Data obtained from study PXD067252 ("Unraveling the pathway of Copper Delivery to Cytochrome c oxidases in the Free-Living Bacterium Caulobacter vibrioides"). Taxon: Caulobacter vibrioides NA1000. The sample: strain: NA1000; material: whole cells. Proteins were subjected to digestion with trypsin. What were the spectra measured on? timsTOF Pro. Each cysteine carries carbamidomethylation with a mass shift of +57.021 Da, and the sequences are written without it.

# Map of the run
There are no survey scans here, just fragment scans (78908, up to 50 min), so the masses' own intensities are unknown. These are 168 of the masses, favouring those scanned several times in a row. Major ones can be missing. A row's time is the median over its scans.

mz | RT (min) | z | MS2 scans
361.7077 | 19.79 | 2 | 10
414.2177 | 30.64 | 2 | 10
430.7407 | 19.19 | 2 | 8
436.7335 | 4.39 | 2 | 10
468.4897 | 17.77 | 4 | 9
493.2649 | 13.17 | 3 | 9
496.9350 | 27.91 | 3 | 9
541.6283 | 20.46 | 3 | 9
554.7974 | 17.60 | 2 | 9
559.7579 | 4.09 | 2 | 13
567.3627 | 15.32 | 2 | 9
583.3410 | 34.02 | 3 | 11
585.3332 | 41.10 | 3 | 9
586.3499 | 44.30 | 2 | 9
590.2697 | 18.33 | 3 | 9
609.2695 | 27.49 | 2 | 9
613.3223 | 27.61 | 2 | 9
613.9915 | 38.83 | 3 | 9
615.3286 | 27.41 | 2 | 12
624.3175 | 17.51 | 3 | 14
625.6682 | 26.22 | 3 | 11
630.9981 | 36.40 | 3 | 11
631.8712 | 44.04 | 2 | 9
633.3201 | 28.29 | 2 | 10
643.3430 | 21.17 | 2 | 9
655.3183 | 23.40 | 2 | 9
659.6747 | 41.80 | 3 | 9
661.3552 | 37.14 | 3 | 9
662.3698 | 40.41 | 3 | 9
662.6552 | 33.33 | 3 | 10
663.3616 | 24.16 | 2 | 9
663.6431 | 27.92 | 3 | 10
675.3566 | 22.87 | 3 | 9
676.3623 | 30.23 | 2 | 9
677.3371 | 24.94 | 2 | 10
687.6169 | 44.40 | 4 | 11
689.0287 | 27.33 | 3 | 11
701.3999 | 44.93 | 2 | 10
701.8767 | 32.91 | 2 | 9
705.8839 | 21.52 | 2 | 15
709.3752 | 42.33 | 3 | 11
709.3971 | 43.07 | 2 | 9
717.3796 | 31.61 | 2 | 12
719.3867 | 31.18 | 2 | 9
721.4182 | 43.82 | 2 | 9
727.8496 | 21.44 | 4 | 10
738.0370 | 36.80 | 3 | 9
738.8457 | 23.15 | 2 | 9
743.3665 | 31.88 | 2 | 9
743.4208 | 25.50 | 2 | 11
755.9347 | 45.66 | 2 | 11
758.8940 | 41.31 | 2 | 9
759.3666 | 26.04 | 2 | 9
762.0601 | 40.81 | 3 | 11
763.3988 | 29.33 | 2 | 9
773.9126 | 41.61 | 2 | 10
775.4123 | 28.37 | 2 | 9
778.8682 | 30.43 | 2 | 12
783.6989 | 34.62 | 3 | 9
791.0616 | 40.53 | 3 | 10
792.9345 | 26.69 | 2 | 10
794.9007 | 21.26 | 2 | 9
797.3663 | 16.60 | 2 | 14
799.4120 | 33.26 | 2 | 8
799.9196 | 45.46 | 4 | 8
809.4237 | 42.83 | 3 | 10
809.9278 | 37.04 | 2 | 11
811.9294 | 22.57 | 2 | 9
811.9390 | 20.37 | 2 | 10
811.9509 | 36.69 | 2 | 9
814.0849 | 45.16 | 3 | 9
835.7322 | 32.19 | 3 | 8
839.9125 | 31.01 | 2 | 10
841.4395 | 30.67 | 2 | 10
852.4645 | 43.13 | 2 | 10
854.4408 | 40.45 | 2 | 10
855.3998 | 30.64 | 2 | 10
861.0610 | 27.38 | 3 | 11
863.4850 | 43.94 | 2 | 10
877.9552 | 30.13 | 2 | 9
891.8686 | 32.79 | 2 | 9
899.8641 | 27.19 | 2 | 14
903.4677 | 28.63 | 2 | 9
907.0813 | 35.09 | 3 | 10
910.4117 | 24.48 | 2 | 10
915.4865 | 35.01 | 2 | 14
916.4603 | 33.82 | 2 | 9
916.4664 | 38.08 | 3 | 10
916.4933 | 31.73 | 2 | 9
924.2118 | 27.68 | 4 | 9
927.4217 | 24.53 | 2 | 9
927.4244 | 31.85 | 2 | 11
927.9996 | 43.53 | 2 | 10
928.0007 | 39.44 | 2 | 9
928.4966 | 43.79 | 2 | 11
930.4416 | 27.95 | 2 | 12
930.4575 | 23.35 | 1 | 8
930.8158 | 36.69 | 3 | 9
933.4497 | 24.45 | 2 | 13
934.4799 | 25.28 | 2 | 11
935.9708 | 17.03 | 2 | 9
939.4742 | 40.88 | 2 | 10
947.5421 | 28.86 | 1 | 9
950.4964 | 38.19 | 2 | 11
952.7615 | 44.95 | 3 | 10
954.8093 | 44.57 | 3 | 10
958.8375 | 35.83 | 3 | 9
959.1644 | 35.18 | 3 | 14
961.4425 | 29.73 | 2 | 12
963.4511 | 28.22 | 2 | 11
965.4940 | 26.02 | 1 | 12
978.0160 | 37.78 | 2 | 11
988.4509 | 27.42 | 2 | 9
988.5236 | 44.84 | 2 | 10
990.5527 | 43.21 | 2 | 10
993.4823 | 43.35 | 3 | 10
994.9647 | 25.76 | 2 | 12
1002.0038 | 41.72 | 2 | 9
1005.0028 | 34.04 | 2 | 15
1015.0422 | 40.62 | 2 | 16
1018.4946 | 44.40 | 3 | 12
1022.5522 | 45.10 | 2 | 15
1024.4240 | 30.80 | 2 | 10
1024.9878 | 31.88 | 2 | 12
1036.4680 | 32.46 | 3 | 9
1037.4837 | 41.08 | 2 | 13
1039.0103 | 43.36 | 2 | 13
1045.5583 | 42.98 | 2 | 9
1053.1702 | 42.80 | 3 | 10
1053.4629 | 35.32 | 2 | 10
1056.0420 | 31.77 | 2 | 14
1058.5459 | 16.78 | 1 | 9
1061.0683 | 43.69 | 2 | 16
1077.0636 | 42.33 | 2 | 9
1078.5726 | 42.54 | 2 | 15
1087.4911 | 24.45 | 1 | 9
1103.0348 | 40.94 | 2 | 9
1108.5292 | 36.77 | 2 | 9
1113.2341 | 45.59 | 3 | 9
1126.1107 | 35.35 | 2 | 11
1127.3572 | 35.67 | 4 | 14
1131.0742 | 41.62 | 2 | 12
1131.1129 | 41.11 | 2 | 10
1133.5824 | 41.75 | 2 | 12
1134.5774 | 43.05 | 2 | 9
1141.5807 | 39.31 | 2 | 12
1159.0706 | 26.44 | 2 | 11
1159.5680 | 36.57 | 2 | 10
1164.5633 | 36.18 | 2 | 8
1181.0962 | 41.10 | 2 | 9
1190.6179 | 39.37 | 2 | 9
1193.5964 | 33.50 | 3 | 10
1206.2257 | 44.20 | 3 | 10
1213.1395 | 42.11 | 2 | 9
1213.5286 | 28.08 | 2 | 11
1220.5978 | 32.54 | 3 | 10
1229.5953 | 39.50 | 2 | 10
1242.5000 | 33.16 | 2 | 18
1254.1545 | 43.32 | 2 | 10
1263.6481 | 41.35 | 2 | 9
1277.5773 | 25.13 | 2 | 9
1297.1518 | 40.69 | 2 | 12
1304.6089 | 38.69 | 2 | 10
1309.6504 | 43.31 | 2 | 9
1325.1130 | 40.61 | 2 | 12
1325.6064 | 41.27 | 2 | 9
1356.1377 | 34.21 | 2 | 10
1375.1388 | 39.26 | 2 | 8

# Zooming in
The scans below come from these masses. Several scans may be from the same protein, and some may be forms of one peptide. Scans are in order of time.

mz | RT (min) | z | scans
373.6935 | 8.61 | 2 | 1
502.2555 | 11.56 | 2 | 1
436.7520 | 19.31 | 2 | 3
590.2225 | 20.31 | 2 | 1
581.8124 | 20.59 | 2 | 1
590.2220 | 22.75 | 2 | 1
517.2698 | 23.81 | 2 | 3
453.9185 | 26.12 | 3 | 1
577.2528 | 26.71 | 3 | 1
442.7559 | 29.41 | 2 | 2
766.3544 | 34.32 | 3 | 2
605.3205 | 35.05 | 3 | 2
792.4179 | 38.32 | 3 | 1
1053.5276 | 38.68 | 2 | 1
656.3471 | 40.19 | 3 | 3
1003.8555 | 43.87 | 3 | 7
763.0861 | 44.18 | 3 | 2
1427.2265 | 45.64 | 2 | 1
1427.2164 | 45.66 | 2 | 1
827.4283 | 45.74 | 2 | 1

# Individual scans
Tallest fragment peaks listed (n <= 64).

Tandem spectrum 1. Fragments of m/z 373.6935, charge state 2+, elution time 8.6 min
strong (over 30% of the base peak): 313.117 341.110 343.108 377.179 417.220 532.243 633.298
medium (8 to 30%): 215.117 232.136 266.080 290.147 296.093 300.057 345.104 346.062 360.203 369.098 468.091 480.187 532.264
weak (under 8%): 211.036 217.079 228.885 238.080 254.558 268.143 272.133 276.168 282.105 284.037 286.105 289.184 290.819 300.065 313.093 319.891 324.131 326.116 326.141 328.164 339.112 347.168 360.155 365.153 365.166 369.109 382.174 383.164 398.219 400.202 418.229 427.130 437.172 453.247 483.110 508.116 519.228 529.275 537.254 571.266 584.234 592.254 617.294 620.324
Fragment matches: 232.136: y2, 360.203: y3, 417.220: y4, 532.243: y5, 633.298: y6, 215.117: y2-NH3
Proposed sequence: LTDGQGR [85%] or other [15%]
Protein: Chaperone protein ClpB (clpB, Q9A9T4)

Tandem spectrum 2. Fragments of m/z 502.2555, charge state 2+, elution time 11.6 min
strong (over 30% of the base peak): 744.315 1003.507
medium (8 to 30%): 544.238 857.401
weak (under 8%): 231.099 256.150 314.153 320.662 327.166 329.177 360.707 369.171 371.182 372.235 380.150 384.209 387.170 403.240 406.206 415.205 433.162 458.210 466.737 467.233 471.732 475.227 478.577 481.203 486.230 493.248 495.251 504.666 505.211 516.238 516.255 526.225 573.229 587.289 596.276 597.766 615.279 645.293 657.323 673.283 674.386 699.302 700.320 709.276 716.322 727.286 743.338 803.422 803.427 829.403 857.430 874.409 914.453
Fragment matches: 674.386: y5, 803.427: y6, 466.737: y7++, 486.230: b4, 615.279: b5, 744.315: b6, 857.401: b7, 329.177: y5-NH3++, 914.453: y7-H2O, 727.286: b6-NH3, 716.322: a6, 829.403: a7, 493.248: precursor-H2O++, 1003.507: precursor, 544.238: internal-EERE
Proposed sequence: AEEREQ[Deamidated]IK [99%]
Protein: Keratin, type II cytoskeletal 6A (KRT6A, P02538, Homo sapiens) (or a close relative), a common contaminant

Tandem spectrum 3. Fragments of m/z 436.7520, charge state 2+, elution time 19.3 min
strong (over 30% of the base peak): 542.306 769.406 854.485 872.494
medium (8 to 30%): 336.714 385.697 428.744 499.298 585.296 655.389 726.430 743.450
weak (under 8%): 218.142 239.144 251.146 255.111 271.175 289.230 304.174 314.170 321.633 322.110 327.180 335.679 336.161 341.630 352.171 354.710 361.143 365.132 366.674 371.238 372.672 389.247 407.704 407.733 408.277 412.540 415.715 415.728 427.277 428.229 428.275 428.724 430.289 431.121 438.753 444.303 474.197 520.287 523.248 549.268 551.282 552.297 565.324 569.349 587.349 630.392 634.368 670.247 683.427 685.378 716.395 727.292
Fragment matches: 444.303: y3, 336.714: y5++, 743.450: y6, 314.170: b3, 585.296: b5, 271.175: y2-NH3, 427.277: y3-NH3, 542.306: y4-NH3, 655.389: y5-NH3, 726.430: y6-NH3, 872.494: precursor
Proposed sequence: EALDRLR [95%]
Protein: Chaperone protein ClpB (clpB, Q9A9T4)

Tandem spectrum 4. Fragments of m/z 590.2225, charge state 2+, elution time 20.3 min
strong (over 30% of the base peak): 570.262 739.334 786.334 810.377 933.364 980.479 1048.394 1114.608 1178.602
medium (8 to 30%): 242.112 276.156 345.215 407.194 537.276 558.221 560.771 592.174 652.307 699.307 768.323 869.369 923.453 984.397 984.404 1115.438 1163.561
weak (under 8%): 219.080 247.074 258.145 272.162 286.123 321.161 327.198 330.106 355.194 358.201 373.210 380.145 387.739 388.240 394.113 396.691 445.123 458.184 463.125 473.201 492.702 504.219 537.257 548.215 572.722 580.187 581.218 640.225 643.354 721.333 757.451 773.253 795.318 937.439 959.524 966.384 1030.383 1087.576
Fragment matches: 276.156: y2, 407.194: y3, 570.262: y4, 699.307: y5, 786.334: y6, 933.364: y7, 1048.394: y8, 247.074: b2, 394.113: b3, 773.253: b6, 258.145: y2-H2O, 768.323: y6-H2O, 869.369: y7-CH4SO, 458.184: y7-H2O++, 984.397: y8-CH4SO, 1030.383: y8-H2O, 463.125: b4-H2O, 592.174: b5-H2O, 219.080: a2, 558.221: precursor-CH4SO++, 581.218: precursor-H2O++, 380.145: internal-SEY
Proposed sequence: MDM[Oxidation]SEYMEK [99%]
Protein: Chaperone protein ClpB (clpB, Q9A9T4)

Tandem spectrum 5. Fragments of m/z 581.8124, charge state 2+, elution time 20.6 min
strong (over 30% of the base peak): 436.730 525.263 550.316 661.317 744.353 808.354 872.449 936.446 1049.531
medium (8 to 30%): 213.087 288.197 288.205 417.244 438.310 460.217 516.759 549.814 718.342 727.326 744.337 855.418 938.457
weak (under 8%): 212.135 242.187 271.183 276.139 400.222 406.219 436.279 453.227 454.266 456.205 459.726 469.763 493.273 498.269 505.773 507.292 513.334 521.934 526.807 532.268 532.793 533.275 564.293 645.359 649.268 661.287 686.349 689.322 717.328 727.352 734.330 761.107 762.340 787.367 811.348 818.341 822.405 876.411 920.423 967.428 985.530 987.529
Fragment matches: 288.205: y2, 417.244: y3, 532.268: y4, 661.317: y5, 808.354: y6, 936.446: y7, 1049.531: y8, 525.263: y8++, 400.222: y3-NH3, 744.353: y6-CH4SO, 872.449: y7-CH4SO, 459.726: y7-H2O++, 460.217: y7-NH3++, 985.530: y8-CH4SO, 493.273: y8-CH4SO++, 516.759: y8-NH3++, 438.310: b4-CH4SO, 549.814: precursor-CH4SO++, 242.187: internal-LK, 276.139: internal-KM[Oxidation], 550.316: precursor-CH4SO++ 13C
Proposed sequence: LLKM[Oxidation]EDELR [99%]
Protein: Chaperone protein ClpB (clpB, Q9A9T4)

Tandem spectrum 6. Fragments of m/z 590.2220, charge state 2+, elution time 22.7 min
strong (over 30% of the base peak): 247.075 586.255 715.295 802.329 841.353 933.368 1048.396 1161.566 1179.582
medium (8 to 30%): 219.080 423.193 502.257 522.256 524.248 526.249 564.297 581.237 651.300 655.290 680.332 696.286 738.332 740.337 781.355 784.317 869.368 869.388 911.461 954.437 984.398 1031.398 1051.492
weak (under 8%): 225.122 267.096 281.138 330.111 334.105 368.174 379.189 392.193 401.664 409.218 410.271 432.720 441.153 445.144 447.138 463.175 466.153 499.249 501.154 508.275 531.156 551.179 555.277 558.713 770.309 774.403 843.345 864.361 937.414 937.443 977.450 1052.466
Same precursor as scan 4, but 2 min later. A modification may sit on another residue here, which would move the fragments between the two sites. Recurring here: scan 4's b2, y7 and y8.
Fragment matches: 423.193: y3, 586.255: y4, 715.295: y5, 802.329: y6, 401.664: y6++, 933.368: y7, 1048.396: y8, 247.075: b2, 522.256: y4-CH4SO, 651.300: y5-CH4SO, 738.332: y6-CH4SO, 784.317: y6-H2O, 869.368: y7-CH4SO, 984.398: y8-CH4SO, 447.138: b4-H2O, 219.080: a2, 334.105: internal-DMS
Proposed sequence: MDMSEYM[Oxidation]EK [99%]
Protein: Chaperone protein ClpB (clpB, Q9A9T4)
Probably co-isolated: KPIADMDAYR (2+), giving 409.218: y3, 524.248: y4, 655.290: y5, 770.309: y6, 841.353: y7, 954.437: y8, 1051.492: y9

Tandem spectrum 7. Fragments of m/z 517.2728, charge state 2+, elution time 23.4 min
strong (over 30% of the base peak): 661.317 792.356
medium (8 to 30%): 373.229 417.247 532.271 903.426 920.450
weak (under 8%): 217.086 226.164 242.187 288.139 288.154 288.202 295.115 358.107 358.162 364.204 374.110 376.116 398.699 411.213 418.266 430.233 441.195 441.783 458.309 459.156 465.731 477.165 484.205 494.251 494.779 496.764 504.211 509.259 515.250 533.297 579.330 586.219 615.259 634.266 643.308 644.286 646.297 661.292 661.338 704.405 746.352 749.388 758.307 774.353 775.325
Against scan 5, the neutral mass is about 129.08 Da lighter. Shared peaks include that scan's y2, y3, y4 and y5. Moved by the same mass: that scan's y8 to 920.450 (y7 here).
Fragment matches: 288.202: y2, 417.247: y3, 532.271: y4, 661.317: y5, 792.356: y6, 920.450: y7, 242.187: b2, 373.229: b3, 515.250: y4-NH3, 643.308: y5-H2O, 644.286: y5-NH3, 774.353: y6-H2O, 775.325: y6-NH3, 903.426: y7-NH3, 358.107: internal-MED-H2O, 358.162: internal-DEL, 376.116: internal-MED, 504.211: internal-KMED
Proposed sequence: LKMEDELR [99%]
Protein: Chaperone protein ClpB (clpB, Q9A9T4)

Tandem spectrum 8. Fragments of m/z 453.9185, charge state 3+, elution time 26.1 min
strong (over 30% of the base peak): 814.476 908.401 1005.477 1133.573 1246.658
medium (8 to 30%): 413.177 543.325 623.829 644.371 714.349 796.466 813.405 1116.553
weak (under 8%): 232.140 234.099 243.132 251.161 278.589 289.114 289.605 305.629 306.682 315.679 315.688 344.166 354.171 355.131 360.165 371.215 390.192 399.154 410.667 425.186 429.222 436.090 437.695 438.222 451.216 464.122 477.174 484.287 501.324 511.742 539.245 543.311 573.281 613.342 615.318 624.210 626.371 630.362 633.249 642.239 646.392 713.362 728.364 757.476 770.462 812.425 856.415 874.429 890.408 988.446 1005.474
Relative to scan 5, this peptide measures about 197.12 Da heavier. Shifted by that mass, divided by the ion's charge: scan 5's y6 to 1005.477 (y8 here), y7 to 1133.573 (y9 here), y8 to 1246.658 (y10 here), y8++ to 623.829 (y10++ here).
Fragment matches: 232.140: y2, 501.324: y4, 630.362: y5, 315.688: y5++, 874.429: y7, 1005.477: y8, 1133.573: y9, 1246.658: y10, 623.829: y10++, 371.215: y3-NH3, 613.342: y5-NH3, 306.682: y5-H2O++, 728.364: y6-NH3, 988.446: y8-NH3, 1116.553: y9-NH3, 615.318: y10-NH3++, 243.132: internal-EL
Proposed sequence: LLKMEDELRGR [99%]
Protein: Chaperone protein ClpB (clpB, Q9A9T4)

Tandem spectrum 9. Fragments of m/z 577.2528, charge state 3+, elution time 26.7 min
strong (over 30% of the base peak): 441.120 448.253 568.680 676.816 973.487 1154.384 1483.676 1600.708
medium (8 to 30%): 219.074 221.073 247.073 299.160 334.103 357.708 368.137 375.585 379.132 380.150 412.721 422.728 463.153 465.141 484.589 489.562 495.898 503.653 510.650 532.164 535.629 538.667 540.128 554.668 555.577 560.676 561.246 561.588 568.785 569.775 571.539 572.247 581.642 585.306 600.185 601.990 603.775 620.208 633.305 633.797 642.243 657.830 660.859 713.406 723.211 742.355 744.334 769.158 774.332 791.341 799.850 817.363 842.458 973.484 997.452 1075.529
Compared with scan 6, this peptide measures about 550.31 Da heavier. The peaks in common include scan 6's b2. Moved by the same mass, divided by the ion's charge: scan 6's y3 to 973.487 (y8 here), y6++ to 676.816 (y11++ here), y7 to 1483.676 (y12 here).
Fragment matches: 448.253: y4, 585.306: y5, 713.406: y6, 842.458: y7, 973.487: y8, 568.785: y9++, 633.305: y10++, 676.816: y11++, 1483.676: y12, 799.850: y13++, 247.073: b2, 465.141: b4, 412.721: y7-H2O++, 791.341: y13-NH3++
Proposed sequence: MDMSEYMEKHSVSR [99%]
Protein: Chaperone protein ClpB (clpB, Q9A9T4)

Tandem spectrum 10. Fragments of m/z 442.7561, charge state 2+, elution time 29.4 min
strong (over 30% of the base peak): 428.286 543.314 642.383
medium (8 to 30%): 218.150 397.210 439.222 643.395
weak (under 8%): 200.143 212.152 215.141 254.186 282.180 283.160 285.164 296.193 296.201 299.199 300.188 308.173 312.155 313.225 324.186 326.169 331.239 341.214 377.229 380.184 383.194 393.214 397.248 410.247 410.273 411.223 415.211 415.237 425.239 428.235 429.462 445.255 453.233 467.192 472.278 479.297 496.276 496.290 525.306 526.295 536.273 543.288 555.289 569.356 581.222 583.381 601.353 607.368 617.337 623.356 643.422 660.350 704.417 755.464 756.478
Fragment matches: 218.150: y2, 428.286: y4, 543.314: y5, 642.383: y6, 755.464: y7, 313.225: y3-H2O, 525.306: y5-H2O, 439.222: b4-H2O, 536.273: b5-H2O, 215.141: a2, 282.180: internal-PIA, 312.155: internal-VDP, 326.169: internal-DPI, 397.210: internal-DPIA, 425.239: internal-LVDP
Proposed sequence: ELVDPIAK [99%]
Protein: Chaperone protein ClpB (clpB, Q9A9T4)

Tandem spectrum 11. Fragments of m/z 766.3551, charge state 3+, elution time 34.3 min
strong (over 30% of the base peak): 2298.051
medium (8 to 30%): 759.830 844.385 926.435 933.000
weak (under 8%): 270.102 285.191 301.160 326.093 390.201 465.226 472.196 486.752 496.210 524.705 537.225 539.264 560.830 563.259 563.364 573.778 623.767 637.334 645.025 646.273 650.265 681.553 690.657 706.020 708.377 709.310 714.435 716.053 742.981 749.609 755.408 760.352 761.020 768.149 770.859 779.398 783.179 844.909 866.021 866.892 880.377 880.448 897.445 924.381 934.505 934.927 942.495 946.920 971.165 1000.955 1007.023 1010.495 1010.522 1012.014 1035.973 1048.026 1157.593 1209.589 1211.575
Fragment matches: 637.334: y5, 708.377: y6, 779.398: y7, 390.201: y7++, 880.448: y8, 573.778: y10++, 844.385: y14++, 709.310: b11++, 759.830: b12++, 760.352: precursor-H2O+++
Proposed sequence: IDAFYHCPFHETAAVEAYR [90%]
Protein: D,D-heptose 1,7-bisphosphate phosphatase (CCNA_03731, A0A0H3CCB7)

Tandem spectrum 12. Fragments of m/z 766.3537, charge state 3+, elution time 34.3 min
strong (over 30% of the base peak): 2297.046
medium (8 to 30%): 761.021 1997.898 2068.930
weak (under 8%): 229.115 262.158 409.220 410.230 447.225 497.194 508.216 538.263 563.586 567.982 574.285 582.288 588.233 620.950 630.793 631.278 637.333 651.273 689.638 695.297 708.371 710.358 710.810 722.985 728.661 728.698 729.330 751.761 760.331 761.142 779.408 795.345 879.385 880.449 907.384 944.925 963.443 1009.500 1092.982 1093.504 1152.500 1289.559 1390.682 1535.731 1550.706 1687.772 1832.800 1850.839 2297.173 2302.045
The same precursor as scan 11 and at about the same time. Recurring here: that scan's y5, y6, y7 and y8.
Fragment matches: 409.220: y3, 538.263: y4, 637.333: y5, 708.371: y6, 779.408: y7, 880.449: y8, 1009.500: y9, 1390.682: y12, 1550.706: y13, 1687.772: y14, 1850.839: y15, 1997.898: y16, 2068.930: y17, 728.661: y18+++, 447.225: b4, 907.384: b7, 795.345: b13++, 944.925: b16++, 729.330: b6-H2O, 879.385: a7, 2297.046: precursor
Proposed sequence: IDAFYHCPFHETAAVEAYR [99%]
Protein: D,D-heptose 1,7-bisphosphate phosphatase (CCNA_03731, A0A0H3CCB7)

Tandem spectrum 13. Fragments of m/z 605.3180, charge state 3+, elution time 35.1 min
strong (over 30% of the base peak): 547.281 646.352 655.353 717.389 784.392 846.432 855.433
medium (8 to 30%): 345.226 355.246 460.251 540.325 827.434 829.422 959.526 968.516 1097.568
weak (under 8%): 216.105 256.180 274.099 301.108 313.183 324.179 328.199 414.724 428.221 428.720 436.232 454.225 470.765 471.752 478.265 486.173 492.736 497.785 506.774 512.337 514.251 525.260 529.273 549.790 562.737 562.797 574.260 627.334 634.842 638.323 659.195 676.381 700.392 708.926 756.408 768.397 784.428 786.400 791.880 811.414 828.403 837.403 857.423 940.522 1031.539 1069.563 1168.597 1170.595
Fragment matches: 345.226: y3, 460.251: y4, 547.281: y5, 646.352: y6, 717.389: y7, 846.432: y8, 959.526: y9, 829.422: y16++, 256.180: b2, 355.246: b3, 540.325: b5, 655.353: b6, 784.392: b7, 855.433: b8, 428.221: b8++, 968.516: b9, 1097.568: b10, 1168.597: b11, 328.199: y3-NH3, 529.273: y5-H2O, 471.752: y9-NH3++, 506.774: y10-H2O++, 638.323: b6-NH3, 811.414: b16-H2O++, 827.434: a8, 940.522: a9, 1069.563: a10, 428.720: b8++ 13C
Proposed sequence: RVVGQDEALEAVSDAVR [99%]
Protein: Chaperone protein ClpB (clpB, Q9A9T4)

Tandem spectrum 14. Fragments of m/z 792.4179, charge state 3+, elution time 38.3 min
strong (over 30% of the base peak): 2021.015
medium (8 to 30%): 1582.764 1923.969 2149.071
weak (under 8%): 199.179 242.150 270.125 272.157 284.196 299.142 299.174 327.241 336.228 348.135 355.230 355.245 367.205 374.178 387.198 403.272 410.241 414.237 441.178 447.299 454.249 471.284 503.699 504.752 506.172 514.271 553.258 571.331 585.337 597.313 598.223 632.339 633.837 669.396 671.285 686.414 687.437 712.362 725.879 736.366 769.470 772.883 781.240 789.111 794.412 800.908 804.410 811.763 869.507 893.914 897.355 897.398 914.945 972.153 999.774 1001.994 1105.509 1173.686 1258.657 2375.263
Fragment matches: 725.879: y13++, 1923.969: y18, 2021.015: y19, 2149.071: y21, 284.196: b3, 355.230: b4, 1001.994: y19-H2O++, 199.179: a2, 327.241: a4, 242.150: internal-IGA, 299.174: internal-GGAL, 514.271: internal-PPGYV
Proposed sequence: LIGAPPGYVGYDEGGALTEAIRR [60%] or other [40%]
Protein: Chaperone protein ClpB (clpB, Q9A9T4), if the peptide is right

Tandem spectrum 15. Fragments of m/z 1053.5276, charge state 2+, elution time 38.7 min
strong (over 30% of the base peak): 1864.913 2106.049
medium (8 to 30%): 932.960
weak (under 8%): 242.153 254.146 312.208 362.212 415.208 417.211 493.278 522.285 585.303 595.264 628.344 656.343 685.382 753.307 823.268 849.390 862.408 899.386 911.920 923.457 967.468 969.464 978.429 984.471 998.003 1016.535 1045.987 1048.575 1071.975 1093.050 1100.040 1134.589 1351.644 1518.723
Fragment matches: 1016.535: y10, 1351.644: y13, 1864.913: y18, 932.960: y18++, 242.153: b3, 493.278: b6, 656.343: b7, 628.344: a7, 2106.049: precursor, 417.211: internal-PGYV
Proposed sequence: IGAPPGYVGYDEGGALTEAIR [85%] or other [15%]
Protein: Chaperone protein ClpB (clpB, Q9A9T4)

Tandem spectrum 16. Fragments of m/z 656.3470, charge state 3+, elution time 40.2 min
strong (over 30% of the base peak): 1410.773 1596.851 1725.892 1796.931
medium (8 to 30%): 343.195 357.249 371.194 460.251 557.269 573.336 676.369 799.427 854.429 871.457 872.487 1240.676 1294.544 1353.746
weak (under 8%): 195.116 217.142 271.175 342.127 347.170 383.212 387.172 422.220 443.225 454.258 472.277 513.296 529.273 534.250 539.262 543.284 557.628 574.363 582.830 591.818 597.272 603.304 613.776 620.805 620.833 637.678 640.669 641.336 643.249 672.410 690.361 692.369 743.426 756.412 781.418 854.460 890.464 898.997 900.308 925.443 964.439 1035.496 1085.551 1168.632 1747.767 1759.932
Fragment matches: 347.170: y3, 460.251: y4, 573.336: y5, 672.410: y6, 872.487: y8, 1240.676: y11, 620.833: y11++, 1353.746: y12, 1410.773: y13, 1596.851: y14, 1725.892: y15, 1796.931: y16, 371.194: b4, 557.269: b5, 443.225: y4-NH3, 854.460: y8-H2O, 890.464: y16-NH3++, 539.262: b5-H2O, 343.195: a4, 342.127: internal-PDE, 513.296: internal-WGLR
Proposed sequence: GLAEWGLRPDEAVIIGDR [99%]
Protein: D,D-heptose 1,7-bisphosphate phosphatase (CCNA_03731, A0A0H3CCB7)

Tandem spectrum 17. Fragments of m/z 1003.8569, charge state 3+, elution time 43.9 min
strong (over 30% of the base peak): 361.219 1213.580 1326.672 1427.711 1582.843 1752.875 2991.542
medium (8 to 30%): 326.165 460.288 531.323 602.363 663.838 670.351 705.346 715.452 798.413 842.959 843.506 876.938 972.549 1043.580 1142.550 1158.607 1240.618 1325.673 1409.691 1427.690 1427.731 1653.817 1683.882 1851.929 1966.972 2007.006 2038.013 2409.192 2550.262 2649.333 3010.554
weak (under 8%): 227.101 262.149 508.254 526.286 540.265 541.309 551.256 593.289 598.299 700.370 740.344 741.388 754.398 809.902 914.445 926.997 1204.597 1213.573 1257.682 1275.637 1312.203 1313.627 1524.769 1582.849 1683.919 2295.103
Fragment matches: 262.149: y2, 361.219: y3, 460.288: y4, 531.323: y5, 602.363: y6, 715.452: y7, 843.506: y8, 972.549: y9, 1043.580: y10, 1158.607: y11, 1257.682: y12, 1582.843: y15, 1683.882: y16, 541.309: b5, 670.351: b6, 741.388: b7, 798.413: b8, 1142.550: b11, 1213.580: b12, 1326.672: b13, 663.838: b13++, 1427.711: b14, 1524.769: b15, 1653.817: b16, 1752.875: b17, 876.938: b17++, 1851.929: b18, 1966.972: b19, 2038.013: b20, 2295.103: b22, 1204.597: b23++, 2550.262: b25, 1275.637: b25++, 2649.333: b26, 1409.691: b14-H2O, 705.346: b14-H2O++, 227.101: internal-PE, 540.265: internal-PEVVD
Proposed sequence: RLAEAEAGDTQALTPEVVDAEQIAAVVSR [99%]
Protein: Chaperone protein ClpB (clpB, Q9A9T4)

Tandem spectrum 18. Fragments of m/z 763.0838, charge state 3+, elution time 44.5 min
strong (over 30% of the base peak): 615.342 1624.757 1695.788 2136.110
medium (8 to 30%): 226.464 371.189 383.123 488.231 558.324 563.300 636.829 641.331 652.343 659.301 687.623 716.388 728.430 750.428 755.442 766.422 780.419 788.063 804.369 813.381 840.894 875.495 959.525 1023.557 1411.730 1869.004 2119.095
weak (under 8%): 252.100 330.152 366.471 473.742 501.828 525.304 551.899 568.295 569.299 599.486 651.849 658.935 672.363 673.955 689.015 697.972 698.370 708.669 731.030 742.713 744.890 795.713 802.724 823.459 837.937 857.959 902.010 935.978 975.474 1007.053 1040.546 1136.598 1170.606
Fragment matches: -
Proposed sequence: unknown

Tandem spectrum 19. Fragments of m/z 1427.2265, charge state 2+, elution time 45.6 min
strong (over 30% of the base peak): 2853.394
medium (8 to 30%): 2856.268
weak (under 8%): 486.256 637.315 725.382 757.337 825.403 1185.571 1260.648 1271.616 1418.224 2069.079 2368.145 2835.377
Fragment matches: 757.337: b8, 1271.616: b13, 1418.224: precursor-H2O++
Proposed sequence: LAEAEAGDTQALTPEVVDAEQIAAVVSR [60%] or other [40%]
Protein: Chaperone protein ClpB (clpB, Q9A9T4), if the peptide is right

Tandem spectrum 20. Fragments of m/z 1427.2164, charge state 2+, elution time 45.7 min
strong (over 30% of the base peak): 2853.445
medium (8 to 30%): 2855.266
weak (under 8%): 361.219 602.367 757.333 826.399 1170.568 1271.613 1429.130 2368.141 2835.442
Relative to scan 17, this peptide measures about 156.13 Da lighter. Recurring here: that scan's y3 and y6. Moved by the same mass: that scan's b13 to 1170.568 (b12 here).
Fragment matches: 361.219: y3, 602.367: y6, 757.333: b8, 1170.568: b12, 1271.613: b13, 2853.445: precursor
Proposed sequence: LAEAEAGDTQALTPEVVDAEQIAAVVSR [60%] or other [40%]
Protein: Chaperone protein ClpB (clpB, Q9A9T4), if the peptide is right

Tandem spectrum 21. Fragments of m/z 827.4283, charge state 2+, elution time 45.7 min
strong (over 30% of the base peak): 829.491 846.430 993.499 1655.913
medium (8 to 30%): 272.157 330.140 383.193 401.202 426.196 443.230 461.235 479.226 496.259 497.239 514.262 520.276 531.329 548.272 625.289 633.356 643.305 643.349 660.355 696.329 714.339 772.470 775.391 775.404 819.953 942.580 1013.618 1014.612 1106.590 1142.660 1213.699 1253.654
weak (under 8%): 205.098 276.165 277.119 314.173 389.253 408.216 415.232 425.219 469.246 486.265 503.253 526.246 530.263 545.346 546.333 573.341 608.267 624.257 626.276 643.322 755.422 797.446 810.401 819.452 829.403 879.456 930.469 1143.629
Fragment matches: 276.165: y2, 389.253: y3, 531.329: y5, 660.355: y6, 775.391: y7, 846.430: y8, 993.499: y9, 1106.590: y10, 1253.654: y11, 272.157: b3, 401.202: b4, 548.272: b5, 879.456: b8, 829.403: y8-NH3, 775.404: y14-NH3++, 383.193: b4-H2O, 530.263: b5-H2O, 643.349: b6-H2O, 520.276: a5, 314.173: internal-LAE, 461.235: internal-LAEF
Proposed sequence: SLAEFLFADEAAITR [99%]
Protein: Chaperone protein ClpB (clpB, Q9A9T4)

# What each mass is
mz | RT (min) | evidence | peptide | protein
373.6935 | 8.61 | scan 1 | LTDGQGR | clpB
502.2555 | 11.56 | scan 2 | AEEREQ[Deamidated]IK | KRT6A of Homo sapiens (or a close relative), a contaminant
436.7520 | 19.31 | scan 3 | EALDRLR | clpB
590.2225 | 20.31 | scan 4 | MDM[Oxidation]SEYMEK | clpB
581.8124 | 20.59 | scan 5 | LLKM[Oxidation]EDELR | clpB
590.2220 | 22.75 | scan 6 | MDMSEYM[Oxidation]EK | clpB
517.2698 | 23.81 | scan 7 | LKMEDELR | clpB
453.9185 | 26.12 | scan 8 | LLKMEDELRGR | clpB
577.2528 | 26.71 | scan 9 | MDMSEYMEKHSVSR | clpB
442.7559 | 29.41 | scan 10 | ELVDPIAK | clpB
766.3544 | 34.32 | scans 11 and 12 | IDAFYHCPFHETAAVEAYR | D,D-heptose 1,7-bisphosphate phosphatase (A0A0H3CCB7)
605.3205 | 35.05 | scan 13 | RVVGQDEALEAVSDAVR | clpB
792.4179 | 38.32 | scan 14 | LIGAPPGYVGYDEGGALTEAIRR (uncertain) | clpB, if the peptide is right
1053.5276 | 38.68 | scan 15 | IGAPPGYVGYDEGGALTEAIR | clpB
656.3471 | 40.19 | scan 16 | GLAEWGLRPDEAVIIGDR | D,D-heptose 1,7-bisphosphate phosphatase (A0A0H3CCB7)
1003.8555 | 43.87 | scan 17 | RLAEAEAGDTQALTPEVVDAEQIAAVVSR | clpB
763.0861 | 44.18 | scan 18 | unknown | -
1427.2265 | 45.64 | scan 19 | LAEAEAGDTQALTPEVVDAEQIAAVVSR (uncertain) | clpB, if the peptide is right
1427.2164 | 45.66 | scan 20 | LAEAEAGDTQALTPEVVDAEQIAAVVSR (uncertain) | clpB, if the peptide is right
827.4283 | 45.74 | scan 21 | SLAEFLFADEAAITR | clpB

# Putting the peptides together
- Scans 1, 3, 4, 5, 6, 7, 8, 9, 10, 13, 15, 17 and 21: 12 peptides of Chaperone protein ClpB (clpB, Q9A9T4). These scans cover residues 477-483, 512-540, 557-583, 615-643, 645-665, 697-703 and 822-829 of its 859 residues. Scans 14, 19 and 20 may belong here too.
- Scans 11, 12 and 16: 2 peptides of D,D-heptose 1,7-bisphosphate phosphatase (CCNA_03731, A0A0H3CCB7). These scans cover residues 91-109 and 126-143 of its 181 residues.